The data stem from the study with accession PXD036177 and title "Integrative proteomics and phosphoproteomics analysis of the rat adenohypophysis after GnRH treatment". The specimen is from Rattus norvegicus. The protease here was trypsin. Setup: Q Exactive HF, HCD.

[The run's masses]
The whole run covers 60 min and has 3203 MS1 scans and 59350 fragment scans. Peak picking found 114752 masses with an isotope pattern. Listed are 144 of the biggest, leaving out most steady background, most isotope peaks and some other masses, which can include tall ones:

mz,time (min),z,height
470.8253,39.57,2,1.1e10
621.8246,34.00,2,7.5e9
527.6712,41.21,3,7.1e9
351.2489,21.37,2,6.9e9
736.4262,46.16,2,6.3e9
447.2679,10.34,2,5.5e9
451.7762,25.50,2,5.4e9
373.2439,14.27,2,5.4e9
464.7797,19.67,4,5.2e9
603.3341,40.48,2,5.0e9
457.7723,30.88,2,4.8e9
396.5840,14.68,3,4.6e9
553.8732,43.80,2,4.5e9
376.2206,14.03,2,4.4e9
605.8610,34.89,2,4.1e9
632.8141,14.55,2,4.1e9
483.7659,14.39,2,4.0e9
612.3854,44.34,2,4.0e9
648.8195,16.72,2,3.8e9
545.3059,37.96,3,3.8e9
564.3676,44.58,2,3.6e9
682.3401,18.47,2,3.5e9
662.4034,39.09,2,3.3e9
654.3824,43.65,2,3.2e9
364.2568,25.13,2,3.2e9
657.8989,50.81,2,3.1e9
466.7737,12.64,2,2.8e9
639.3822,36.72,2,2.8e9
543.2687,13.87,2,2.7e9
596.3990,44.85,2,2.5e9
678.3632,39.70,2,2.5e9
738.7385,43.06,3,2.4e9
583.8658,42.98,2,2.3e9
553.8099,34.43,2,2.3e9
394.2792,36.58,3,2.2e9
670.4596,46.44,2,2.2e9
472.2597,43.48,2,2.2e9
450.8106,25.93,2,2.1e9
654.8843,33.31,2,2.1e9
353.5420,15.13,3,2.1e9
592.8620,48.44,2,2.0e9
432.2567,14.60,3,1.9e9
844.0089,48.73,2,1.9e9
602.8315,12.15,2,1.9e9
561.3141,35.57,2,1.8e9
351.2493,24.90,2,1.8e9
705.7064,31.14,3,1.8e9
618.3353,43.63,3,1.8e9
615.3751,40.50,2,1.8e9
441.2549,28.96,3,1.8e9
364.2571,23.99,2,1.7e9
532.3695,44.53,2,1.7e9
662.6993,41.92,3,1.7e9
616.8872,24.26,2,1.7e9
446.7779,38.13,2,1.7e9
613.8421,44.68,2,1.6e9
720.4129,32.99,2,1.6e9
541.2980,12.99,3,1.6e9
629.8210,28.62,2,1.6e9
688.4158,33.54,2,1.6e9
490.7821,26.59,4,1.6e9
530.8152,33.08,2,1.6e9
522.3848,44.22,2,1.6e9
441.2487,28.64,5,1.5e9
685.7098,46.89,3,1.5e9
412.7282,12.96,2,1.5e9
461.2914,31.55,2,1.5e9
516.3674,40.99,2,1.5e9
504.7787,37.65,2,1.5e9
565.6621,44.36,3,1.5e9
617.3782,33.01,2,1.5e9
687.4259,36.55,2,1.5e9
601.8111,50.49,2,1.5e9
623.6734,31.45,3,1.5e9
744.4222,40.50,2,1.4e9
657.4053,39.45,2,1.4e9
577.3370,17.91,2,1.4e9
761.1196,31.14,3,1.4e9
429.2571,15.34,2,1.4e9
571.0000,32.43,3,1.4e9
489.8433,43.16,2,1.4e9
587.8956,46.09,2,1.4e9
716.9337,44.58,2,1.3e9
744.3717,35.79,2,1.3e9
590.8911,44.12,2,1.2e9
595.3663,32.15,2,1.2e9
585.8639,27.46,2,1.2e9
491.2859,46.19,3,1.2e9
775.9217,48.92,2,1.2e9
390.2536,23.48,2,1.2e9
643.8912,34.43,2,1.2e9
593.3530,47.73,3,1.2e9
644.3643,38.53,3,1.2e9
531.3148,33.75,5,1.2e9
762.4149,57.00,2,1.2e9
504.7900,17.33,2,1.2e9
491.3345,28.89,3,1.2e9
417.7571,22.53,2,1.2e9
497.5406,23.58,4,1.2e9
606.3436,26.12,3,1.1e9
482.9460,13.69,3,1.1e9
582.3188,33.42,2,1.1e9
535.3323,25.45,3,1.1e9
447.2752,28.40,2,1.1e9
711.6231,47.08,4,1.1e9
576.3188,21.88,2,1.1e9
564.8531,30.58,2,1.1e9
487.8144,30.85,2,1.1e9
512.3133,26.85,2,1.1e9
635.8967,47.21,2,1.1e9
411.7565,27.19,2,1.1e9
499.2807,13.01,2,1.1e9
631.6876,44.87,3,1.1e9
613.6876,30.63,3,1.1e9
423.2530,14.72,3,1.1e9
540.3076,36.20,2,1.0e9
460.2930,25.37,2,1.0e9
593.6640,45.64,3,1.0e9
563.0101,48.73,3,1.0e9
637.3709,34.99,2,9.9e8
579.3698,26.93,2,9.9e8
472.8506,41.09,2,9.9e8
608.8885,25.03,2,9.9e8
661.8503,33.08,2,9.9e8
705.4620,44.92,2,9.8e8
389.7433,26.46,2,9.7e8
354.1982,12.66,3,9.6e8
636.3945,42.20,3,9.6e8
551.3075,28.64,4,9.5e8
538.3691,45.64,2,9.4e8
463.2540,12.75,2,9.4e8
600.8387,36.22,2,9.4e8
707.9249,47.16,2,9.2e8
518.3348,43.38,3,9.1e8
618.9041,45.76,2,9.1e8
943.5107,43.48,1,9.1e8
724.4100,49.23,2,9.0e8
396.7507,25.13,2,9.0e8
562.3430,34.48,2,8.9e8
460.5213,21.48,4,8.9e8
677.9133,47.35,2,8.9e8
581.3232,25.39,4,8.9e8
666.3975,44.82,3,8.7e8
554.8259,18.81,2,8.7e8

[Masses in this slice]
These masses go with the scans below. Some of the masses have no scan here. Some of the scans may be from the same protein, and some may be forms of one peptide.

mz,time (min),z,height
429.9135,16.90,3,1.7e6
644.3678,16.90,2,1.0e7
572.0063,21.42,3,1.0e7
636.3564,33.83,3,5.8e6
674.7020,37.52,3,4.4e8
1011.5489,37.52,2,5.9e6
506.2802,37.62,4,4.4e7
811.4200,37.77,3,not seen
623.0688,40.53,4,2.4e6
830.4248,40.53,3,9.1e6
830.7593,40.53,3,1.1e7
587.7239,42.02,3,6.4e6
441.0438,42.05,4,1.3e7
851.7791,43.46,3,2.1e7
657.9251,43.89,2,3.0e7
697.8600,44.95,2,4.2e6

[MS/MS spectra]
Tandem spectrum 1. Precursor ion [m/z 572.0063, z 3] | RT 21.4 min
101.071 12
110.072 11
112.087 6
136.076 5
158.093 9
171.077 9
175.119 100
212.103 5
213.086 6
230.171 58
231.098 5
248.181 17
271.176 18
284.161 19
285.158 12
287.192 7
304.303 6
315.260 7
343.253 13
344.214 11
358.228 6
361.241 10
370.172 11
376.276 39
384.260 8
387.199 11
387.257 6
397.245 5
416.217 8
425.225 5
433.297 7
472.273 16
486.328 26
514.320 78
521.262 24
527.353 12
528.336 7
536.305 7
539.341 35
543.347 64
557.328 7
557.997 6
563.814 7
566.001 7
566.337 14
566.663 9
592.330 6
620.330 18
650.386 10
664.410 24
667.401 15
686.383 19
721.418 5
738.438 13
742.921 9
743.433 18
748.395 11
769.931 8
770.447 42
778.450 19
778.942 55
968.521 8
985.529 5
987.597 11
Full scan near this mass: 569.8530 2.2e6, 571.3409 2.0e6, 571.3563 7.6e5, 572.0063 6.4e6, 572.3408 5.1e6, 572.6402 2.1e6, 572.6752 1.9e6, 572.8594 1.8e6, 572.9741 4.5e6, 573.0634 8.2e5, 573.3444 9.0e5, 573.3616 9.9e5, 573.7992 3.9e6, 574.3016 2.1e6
Assignments:
175.12  y1
387.20  y3
686.38  y10^2+
343.25  b1
528.34  b3
743.43  b5
664.41  b8^2+
770.45  b10^2+
158.09  y1-17
370.17  y3-17
315.26  a1
566.00  precursor-18^3+
566.34  precursor-17^3+
101.07  immonium Q
112.09  immonium R-17
230.17  cleaved tag
Sequence: (tmt)-IGQTNVQK(tmt)PDR
Confidence: confident
Alternatives: none found
From: Oxysterol-binding protein (Osbpl6, A6HMH4)
Probable second peptide in the scan: (tmt)-SGM(ox)VQTEAQYK(tmt), 3+, precursor 572.64. Ions: y1 376.28, b3 521.26, y2 539.34, b4 620.33, y3 667.40, y4 738.44, y6 968.52

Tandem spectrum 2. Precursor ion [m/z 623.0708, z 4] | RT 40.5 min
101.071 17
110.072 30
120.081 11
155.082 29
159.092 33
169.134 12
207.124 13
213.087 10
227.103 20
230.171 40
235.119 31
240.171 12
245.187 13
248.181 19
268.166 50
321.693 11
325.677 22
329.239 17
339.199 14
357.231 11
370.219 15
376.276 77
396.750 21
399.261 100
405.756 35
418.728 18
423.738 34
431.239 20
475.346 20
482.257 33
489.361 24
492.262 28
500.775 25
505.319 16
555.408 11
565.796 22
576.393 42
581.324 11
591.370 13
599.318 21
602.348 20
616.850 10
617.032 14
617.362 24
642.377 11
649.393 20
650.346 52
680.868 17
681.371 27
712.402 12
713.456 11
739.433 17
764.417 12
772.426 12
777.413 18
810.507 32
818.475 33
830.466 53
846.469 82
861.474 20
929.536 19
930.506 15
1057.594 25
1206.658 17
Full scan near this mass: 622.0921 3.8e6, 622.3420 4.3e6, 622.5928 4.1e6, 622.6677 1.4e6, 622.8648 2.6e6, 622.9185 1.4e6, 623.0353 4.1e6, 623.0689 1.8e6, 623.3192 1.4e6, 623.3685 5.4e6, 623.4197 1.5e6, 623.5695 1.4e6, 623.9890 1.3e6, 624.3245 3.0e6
Assignments:
376.28  y1
489.36  y2
245.19  y2^2+
649.39  y3
764.42  y4
861.47  y5
431.24  y5^2+
418.73  b6^2+
492.26  b7^2+
565.80  b8^2+
101.07  immonium Q
110.07  immonium H
120.08  immonium F
230.17  cleaved tag
Sequence: (tmt)-SEHGPVFFPESGQPDC(cam)LK(tmt)
Confidence: probable
Alternatives: none found
From: Zinc finger protein 512 (Zfp512, A0A8I6A0X6)

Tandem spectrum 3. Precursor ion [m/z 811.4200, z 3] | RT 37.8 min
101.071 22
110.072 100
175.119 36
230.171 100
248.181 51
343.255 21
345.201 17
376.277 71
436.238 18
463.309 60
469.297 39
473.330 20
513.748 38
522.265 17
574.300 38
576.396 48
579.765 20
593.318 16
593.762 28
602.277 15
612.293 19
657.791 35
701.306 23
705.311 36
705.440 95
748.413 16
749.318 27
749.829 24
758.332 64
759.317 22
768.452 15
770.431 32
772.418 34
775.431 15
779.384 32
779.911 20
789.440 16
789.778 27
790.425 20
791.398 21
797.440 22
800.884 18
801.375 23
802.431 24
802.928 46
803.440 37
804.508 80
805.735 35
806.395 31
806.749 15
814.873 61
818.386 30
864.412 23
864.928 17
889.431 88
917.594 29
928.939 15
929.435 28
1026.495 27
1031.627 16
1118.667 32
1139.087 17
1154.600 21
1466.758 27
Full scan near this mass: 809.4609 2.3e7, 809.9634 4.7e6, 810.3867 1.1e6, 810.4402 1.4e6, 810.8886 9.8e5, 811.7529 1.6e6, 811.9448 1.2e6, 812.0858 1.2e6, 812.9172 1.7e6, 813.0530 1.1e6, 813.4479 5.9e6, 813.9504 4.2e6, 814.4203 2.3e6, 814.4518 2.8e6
Assignments:
376.28  y1
463.31  y2
576.40  y3
705.44  y4
804.51  y5
917.59  y6
1031.63  y7
1118.67  y8
772.42  y11^2+
705.31  b4
818.39  b5
889.43  b6
1026.50  b7
513.75  b7^2+
593.76  b8^2+
657.79  b9^2+
701.31  b10^2+
758.33  b11^2+
814.87  b12^2+
864.41  b13^2+
928.94  b14^2+
749.32  b11-18^2+
749.83  b11-17^2+
805.74  precursor-17^3+
101.07  immonium Q
110.07  immonium H
230.17  cleaved tag
929.44  b14^2+ isotope
Sequence: (tmt)-C(cam)AEDLAHC(cam)QSNLVELSK(tmt)
Confidence: confident
Alternatives: none found
From: Oxysterol-binding protein (Osbpl6, A6HMH4)

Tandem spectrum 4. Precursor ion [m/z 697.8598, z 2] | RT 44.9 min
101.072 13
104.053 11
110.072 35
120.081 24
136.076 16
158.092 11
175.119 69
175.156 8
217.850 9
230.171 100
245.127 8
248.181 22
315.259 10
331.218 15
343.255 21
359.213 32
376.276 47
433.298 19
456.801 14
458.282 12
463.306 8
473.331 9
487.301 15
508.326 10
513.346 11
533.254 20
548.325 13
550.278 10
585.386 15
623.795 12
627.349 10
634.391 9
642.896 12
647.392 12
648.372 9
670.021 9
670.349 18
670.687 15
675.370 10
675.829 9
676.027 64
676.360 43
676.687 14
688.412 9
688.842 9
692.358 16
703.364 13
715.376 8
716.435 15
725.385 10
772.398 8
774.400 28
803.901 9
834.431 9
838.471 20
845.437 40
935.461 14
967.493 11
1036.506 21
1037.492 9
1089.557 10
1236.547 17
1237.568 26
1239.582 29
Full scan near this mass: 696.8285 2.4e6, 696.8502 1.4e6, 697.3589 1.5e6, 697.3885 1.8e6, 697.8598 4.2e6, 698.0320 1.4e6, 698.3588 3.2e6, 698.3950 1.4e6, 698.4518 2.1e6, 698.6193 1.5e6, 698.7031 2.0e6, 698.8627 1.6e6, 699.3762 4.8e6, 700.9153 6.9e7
Assignments:
175.12  y1
550.28  y4
692.36  y6
935.46  y8
1036.51  y9
359.21  b1
703.36  b4
774.40  b5
845.44  b6
1089.56  b8
158.09  y1-17
533.25  y4-17
331.22  a1
675.37  a4
104.05  immonium M
120.08  immonium F
230.17  cleaved tag
Sequence: (tmt)-ETGWAAPFMR
Confidence: confident
Alternatives: none found
From: Synaptophysin (Syp, P07825)

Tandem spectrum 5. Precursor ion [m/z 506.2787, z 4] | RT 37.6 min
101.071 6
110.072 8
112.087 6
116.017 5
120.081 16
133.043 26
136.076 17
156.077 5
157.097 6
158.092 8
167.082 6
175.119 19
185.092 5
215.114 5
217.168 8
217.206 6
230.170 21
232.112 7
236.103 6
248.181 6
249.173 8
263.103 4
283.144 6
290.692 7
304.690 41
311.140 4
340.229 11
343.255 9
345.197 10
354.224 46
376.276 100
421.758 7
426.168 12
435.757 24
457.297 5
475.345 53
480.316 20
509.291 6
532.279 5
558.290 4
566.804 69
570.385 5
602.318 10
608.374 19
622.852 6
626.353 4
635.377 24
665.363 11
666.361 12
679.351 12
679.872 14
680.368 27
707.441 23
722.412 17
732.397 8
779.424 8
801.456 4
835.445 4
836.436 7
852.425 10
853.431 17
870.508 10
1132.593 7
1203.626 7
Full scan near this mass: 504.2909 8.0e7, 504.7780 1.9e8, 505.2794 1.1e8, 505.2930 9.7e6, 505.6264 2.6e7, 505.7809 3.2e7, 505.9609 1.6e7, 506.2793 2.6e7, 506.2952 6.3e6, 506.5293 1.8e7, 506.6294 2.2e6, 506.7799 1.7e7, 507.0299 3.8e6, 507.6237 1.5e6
Assignments:
376.28  y1
475.35  y2
635.38  y3
722.41  y4
343.26  b1
480.32  b2
608.37  b3
304.69  b3^2+
707.44  b4
354.22  b4^2+
870.51  b5
435.76  b5^2+
509.29  b6^2+
1132.59  b7
566.80  b7^2+
602.32  b8^2+
801.46  y5-18
558.29  b7-17^2+
157.10  int(PS-28)
167.08  int(PS-18)
185.09  int(PS)
263.10  int(FD)
283.14  int(YF-28)
311.14  int(YF)
426.17  int(YFD)
101.07  immonium Q
110.07  immonium H
120.08  immonium F
133.04  immonium C(cam)
136.08  immonium Y
230.17  cleaved tag
Sequence: (tmt)-LHQVYFDAPSC(cam)VK(tmt)
Confidence: confident
Alternatives: none found
From: Synaptophysin (Syp, P07825)

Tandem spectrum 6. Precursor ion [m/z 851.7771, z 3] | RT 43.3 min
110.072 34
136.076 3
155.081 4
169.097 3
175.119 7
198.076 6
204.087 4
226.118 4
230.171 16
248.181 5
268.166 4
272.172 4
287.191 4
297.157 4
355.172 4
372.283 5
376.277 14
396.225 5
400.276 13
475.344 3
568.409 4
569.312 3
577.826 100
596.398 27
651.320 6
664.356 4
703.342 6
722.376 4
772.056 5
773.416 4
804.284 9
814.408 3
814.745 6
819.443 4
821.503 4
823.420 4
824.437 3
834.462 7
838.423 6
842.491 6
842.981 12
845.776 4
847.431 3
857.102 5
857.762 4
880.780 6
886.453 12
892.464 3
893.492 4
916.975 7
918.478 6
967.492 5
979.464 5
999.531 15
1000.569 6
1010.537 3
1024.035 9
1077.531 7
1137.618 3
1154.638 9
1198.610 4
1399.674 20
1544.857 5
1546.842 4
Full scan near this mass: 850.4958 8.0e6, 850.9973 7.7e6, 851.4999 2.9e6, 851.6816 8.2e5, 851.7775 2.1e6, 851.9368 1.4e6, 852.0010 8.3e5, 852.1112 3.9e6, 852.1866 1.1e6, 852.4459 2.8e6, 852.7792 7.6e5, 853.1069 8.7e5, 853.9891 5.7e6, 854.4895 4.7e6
Assignments:
175.12  y1
272.17  y2
1154.64  y10
577.83  y10^2+
722.38  y13^2+
979.46  y18^2+
1077.53  y20^2+
287.19  b1
400.28  b2
596.40  b4
821.50  b7
1399.67  b12
1137.62  y10-17
569.31  y10-17^2+
372.28  a2
845.78  precursor-18^3+
155.08  int(PG)
169.10  int(PA)
226.12  int(PGA)
268.17  int(PAV)
230.17  cleaved tag
Sequence: (tmt)-GLPVPGAC(cam)ESSDPAVSVSWRPR
Confidence: probable
Alternatives: none found
From: Protein KTI12 homolog (Kti12, Q5I0L7)

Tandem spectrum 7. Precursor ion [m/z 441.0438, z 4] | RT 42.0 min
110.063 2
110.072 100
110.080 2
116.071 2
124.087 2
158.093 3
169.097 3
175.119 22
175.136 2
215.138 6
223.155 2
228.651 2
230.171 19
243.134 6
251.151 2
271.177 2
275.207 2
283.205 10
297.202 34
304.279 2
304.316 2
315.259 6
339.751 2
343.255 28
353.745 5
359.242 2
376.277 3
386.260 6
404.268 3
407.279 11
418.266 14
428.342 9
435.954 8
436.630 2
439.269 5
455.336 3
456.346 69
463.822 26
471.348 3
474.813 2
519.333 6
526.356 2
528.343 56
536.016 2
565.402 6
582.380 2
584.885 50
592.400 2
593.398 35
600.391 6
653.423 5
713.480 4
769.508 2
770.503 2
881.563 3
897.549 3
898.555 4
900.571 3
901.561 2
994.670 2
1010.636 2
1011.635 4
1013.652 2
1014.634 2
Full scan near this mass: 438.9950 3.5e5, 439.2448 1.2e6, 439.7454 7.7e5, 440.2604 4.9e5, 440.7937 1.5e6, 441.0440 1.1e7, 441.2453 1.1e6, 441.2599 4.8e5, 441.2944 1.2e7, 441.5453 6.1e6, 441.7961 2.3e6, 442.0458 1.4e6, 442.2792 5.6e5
Assignments:
175.12  y1
359.24  y3
228.65  y4^2+
407.28  y5^2+
463.82  y6^2+
528.34  y7^2+
584.89  y8^2+
343.26  b1
593.40  b3
297.20  b3^2+
353.75  b4^2+
418.27  b5^2+
474.81  b6^2+
158.09  y1-17
271.18  y2-17
439.27  y4-17
519.33  y7-18^2+
315.26  a1
428.34  a2
565.40  a3
169.10  int(PA)
215.14  int(LE-28)
223.16  int(IH-28)
243.13  int(LE)
251.15  int(IH)
471.35  int(IK(tmt))
526.36  int(K(tmt)PA)
582.38  int(EIK(tmt)-18)
600.39  int(EIK(tmt))
713.48  int(LEIK(tmt))
110.07  immonium H
230.17  cleaved tag
Sequence: (tmt)-LIHLEIK(tmt)PAIR
Confidence: confident
Alternatives: none found
From: Dual specificity mitogen-activated protein kinase kinase 1 (Map2k1, Q01986)

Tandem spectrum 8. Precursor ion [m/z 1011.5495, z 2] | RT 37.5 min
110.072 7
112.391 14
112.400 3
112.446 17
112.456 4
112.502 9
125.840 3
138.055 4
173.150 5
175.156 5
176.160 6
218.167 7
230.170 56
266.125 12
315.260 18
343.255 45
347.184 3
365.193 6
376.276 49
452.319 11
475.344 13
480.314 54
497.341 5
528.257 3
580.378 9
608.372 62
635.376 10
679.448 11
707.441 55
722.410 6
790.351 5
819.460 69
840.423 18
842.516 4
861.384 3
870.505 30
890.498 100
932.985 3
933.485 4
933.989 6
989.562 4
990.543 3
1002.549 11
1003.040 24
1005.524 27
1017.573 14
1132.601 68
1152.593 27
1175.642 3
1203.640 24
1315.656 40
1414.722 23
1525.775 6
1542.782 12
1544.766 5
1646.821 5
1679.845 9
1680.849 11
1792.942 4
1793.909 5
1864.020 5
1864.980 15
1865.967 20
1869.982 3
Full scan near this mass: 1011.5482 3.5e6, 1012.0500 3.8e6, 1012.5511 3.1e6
The same neutral mass as scan 5, at another charge and at about the same time. The peaks in common include scan 5's b3, b4, b5, b7, y1, y2, y3 and y4.
Assignments:
376.28  y1
475.34  y2
635.38  y3
722.41  y4
819.46  y5
890.50  y6
1005.52  y7
1152.59  y8
1315.66  y9
1414.72  y10
1542.78  y11
1679.85  y12
840.42  y12^2+
343.26  b1
480.31  b2
608.37  b3
707.44  b4
870.51  b5
1017.57  b6
1132.60  b7
1203.64  b8
1646.82  b12
315.26  a1
452.32  a2
580.38  a3
679.45  a4
1175.64  a8
1002.55  precursor-18^2+
1003.04  precursor-17^2+
266.13  int(HQ)
365.19  int(HQV)
528.26  int(HQVY)
110.07  immonium H
230.17  cleaved tag
1680.85  y12 isotope
Sequence: (tmt)-LHQVYFDAPSC(cam)VK(tmt)
Confidence: confident
Alternatives: none found
From: Synaptophysin (Syp, P07825)

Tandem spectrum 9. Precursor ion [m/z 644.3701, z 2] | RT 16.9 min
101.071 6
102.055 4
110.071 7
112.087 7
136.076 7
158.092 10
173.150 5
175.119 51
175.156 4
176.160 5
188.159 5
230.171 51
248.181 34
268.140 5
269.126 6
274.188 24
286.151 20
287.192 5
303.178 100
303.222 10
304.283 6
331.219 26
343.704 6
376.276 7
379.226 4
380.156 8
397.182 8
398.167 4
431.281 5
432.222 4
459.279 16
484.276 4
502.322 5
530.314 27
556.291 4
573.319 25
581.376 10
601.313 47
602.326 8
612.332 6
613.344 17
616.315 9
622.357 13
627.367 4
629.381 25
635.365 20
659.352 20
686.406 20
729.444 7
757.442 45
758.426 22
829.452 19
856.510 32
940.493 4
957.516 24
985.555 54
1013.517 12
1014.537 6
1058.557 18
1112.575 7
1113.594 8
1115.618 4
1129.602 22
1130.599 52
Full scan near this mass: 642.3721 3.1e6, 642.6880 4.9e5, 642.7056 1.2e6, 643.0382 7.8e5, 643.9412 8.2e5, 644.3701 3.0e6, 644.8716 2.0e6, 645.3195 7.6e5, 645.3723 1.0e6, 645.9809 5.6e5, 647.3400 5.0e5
Assignments:
175.12  y1
303.18  y2
432.22  y3
602.33  y5
659.35  y6
758.43  y7
829.45  y8
957.52  y9
331.22  b1
459.28  b2
530.31  b3
629.38  b4
686.41  b5
757.44  b6
856.51  b7
985.56  b8
158.09  y1-17
286.15  y2-17
940.49  y9-17
303.22  a1
431.28  a2
502.32  a3
729.44  a6
635.37  precursor-18^2+
101.07  immonium Q
102.06  immonium E
112.09  immonium R-17
230.17  cleaved tag
Sequence: (tmt)-TQAVGAVEQR
Confidence: probable
Alternatives: none found
From: Protein KTI12 homolog (Kti12, Q5I0L7)

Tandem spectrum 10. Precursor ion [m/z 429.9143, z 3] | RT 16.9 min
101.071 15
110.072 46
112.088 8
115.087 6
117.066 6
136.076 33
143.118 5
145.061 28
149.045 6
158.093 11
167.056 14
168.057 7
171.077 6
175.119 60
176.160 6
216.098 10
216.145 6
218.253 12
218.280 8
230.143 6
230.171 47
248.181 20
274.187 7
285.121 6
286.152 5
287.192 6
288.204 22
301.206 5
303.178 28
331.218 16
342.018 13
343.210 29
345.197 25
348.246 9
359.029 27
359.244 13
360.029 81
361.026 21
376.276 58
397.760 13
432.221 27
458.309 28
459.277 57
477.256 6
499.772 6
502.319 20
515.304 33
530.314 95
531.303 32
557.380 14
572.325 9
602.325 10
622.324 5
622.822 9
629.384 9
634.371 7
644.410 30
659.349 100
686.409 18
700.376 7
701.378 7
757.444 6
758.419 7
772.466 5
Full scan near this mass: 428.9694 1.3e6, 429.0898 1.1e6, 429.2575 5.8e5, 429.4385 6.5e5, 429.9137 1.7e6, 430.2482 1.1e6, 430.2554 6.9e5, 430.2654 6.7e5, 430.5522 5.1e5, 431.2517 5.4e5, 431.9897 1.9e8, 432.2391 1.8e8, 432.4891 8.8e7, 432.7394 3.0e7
Same neutral mass as scan 9, in a different charge state and at about the same time. The peaks in common include that scan's b5, b6, y1, y2, y3, y5, y6 and y7.
Assignments:
175.12  y1
303.18  y2
432.22  y3
602.33  y5
659.35  y6
758.42  y7
331.22  b1
459.28  b2
530.31  b3
629.38  b4
686.41  b5
757.44  b6
158.09  y1-17
286.15  y2-17
502.32  a3
101.07  immonium Q
112.09  immonium R-17
230.17  cleaved tag
Sequence: (tmt)-TQAVGAVEQR
Confidence: confident
Alternatives: none found
From: Protein KTI12 homolog (Kti12, Q5I0L7)

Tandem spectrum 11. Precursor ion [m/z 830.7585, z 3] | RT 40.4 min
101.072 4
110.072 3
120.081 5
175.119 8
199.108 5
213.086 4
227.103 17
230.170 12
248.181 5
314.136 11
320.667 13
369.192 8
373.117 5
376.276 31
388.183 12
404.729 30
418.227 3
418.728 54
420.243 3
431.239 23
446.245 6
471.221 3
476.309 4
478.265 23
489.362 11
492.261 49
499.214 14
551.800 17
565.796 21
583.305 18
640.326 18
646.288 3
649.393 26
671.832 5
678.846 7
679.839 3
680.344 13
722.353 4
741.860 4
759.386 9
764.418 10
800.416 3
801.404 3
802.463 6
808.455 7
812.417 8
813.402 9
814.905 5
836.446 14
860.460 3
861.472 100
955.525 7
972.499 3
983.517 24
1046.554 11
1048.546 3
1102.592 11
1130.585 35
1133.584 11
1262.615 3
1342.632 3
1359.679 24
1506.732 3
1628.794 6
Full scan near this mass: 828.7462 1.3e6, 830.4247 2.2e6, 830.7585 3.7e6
Assignments:
376.28  y1
489.36  y2
649.39  y3
764.42  y4
861.47  y5
431.24  y5^2+
1046.55  y7
1133.58  y8
1359.68  y10
680.34  y10^2+
446.25  b2
583.31  b3
640.33  b4
320.67  b4^2+
369.19  b5^2+
836.45  b6
418.73  b6^2+
983.52  b7
492.26  b7^2+
1130.59  b8
565.80  b8^2+
678.85  b10^2+
722.35  b11^2+
1628.79  b13
814.91  b13^2+
972.50  y6-17
671.83  y10-17^2+
741.86  b12-18^2+
808.46  a6
955.53  a7
1102.59  a8
199.11  int(PE-28)
213.09  int(PD)
227.10  int(PE)
314.14  int(PES)
373.12  int(PDC(cam))
499.21  int(PESGQ)
101.07  immonium Q
110.07  immonium H
120.08  immonium F
230.17  cleaved tag
Sequence: (tmt)-SEHGPVFFPESGQPDC(cam)LK(tmt) as its M+1 isotope
Confidence: confident
Alternatives: none found
From: Zinc finger protein 512 (Zfp512, A0A8I6A0X6)

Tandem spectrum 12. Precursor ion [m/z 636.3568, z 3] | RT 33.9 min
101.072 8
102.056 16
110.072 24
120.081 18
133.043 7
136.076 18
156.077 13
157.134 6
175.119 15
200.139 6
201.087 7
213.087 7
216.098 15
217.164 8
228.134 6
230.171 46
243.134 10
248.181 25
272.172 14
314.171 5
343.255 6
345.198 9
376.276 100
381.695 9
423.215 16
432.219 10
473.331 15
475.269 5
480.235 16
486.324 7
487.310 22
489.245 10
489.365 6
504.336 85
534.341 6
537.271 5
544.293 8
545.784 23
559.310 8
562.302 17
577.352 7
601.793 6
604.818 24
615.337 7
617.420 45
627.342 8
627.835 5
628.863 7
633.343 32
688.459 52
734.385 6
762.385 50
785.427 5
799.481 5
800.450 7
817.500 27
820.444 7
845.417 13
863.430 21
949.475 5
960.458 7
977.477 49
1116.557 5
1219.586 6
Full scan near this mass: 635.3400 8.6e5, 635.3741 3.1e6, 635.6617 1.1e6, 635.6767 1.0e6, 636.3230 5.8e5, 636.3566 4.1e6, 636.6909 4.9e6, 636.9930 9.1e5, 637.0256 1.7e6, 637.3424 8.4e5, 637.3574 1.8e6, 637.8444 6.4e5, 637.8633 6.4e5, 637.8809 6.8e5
Assignments:
376.28  y1
504.34  y2
617.42  y3
688.46  y4
817.50  y5
475.27  b3
562.30  b4
633.34  b5
762.39  b6
863.43  b7
977.48  b8
486.32  y2-18
487.31  y2-17
628.86  y9-18^2+
544.29  b4-18
615.34  b5-18
845.42  b7-18
960.46  b8-17
734.39  a6
949.48  a8
200.14  int(NL-28)
201.09  int(AE)
216.10  int(TN)
228.13  int(NL)
243.13  int(LE)
314.17  int(LEA)
101.07  immonium Q
102.06  immonium E
230.17  cleaved tag
Sequence: (tmt)-GTSSAETNLEALQK(tmt)
Confidence: confident
Alternatives: none found
From: Dual specificity mitogen-activated protein kinase kinase 1 (Map2k1, Q01986)

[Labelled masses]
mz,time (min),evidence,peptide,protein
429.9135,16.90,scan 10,(tmt)-TQAVGAVEQR,Kti12
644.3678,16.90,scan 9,(tmt)-TQAVGAVEQR,Kti12
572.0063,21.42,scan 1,(tmt)-IGQTNVQK(tmt)PDR,Osbpl6
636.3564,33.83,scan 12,(tmt)-GTSSAETNLEALQK(tmt),Map2k1
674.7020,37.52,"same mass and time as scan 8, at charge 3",(tmt)-LHQVYFDAPSC(cam)VK(tmt),Syp
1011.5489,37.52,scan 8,(tmt)-LHQVYFDAPSC(cam)VK(tmt),Syp
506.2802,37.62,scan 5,(tmt)-LHQVYFDAPSC(cam)VK(tmt),Syp
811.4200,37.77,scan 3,(tmt)-C(cam)AEDLAHC(cam)QSNLVELSK(tmt),Osbpl6
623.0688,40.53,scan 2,(tmt)-SEHGPVFFPESGQPDC(cam)LK(tmt),Zfp512
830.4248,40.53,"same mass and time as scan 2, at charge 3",(tmt)-SEHGPVFFPESGQPDC(cam)LK(tmt),Zfp512
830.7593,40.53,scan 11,(tmt)-SEHGPVFFPESGQPDC(cam)LK(tmt) as its M+1 isotope,Zfp512
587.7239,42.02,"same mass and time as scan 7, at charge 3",(tmt)-LIHLEIK(tmt)PAIR,Map2k1
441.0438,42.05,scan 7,(tmt)-LIHLEIK(tmt)PAIR,Map2k1
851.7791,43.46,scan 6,(tmt)-GLPVPGAC(cam)ESSDPAVSVSWRPR,Kti12
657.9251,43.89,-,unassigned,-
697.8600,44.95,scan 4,(tmt)-ETGWAAPFMR,Syp

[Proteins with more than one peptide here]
- Scans 1 and 3: 2 peptides of Oxysterol-binding protein (Osbpl6, A6HMH4). These scans cover residues 78-88 and 261-277 of its 984 residues.
- Scans 4, 5 and 8: 2 peptides of Synaptophysin (Syp, P07825). These scans cover residues 71-83 and 220-229 of its 307 residues.
- Scans 6, 9 and 10: 2 peptides of Protein KTI12 homolog (Kti12, Q5I0L7). These scans cover residues 116-137 and 144-153 of its 350 residues.
- Scans 7 and 12: 2 peptides of Dual specificity mitogen-activated protein kinase kinase 1 (Map2k1, Q01986). These scans cover residues 22-35 and 98-108 of its 393 residues.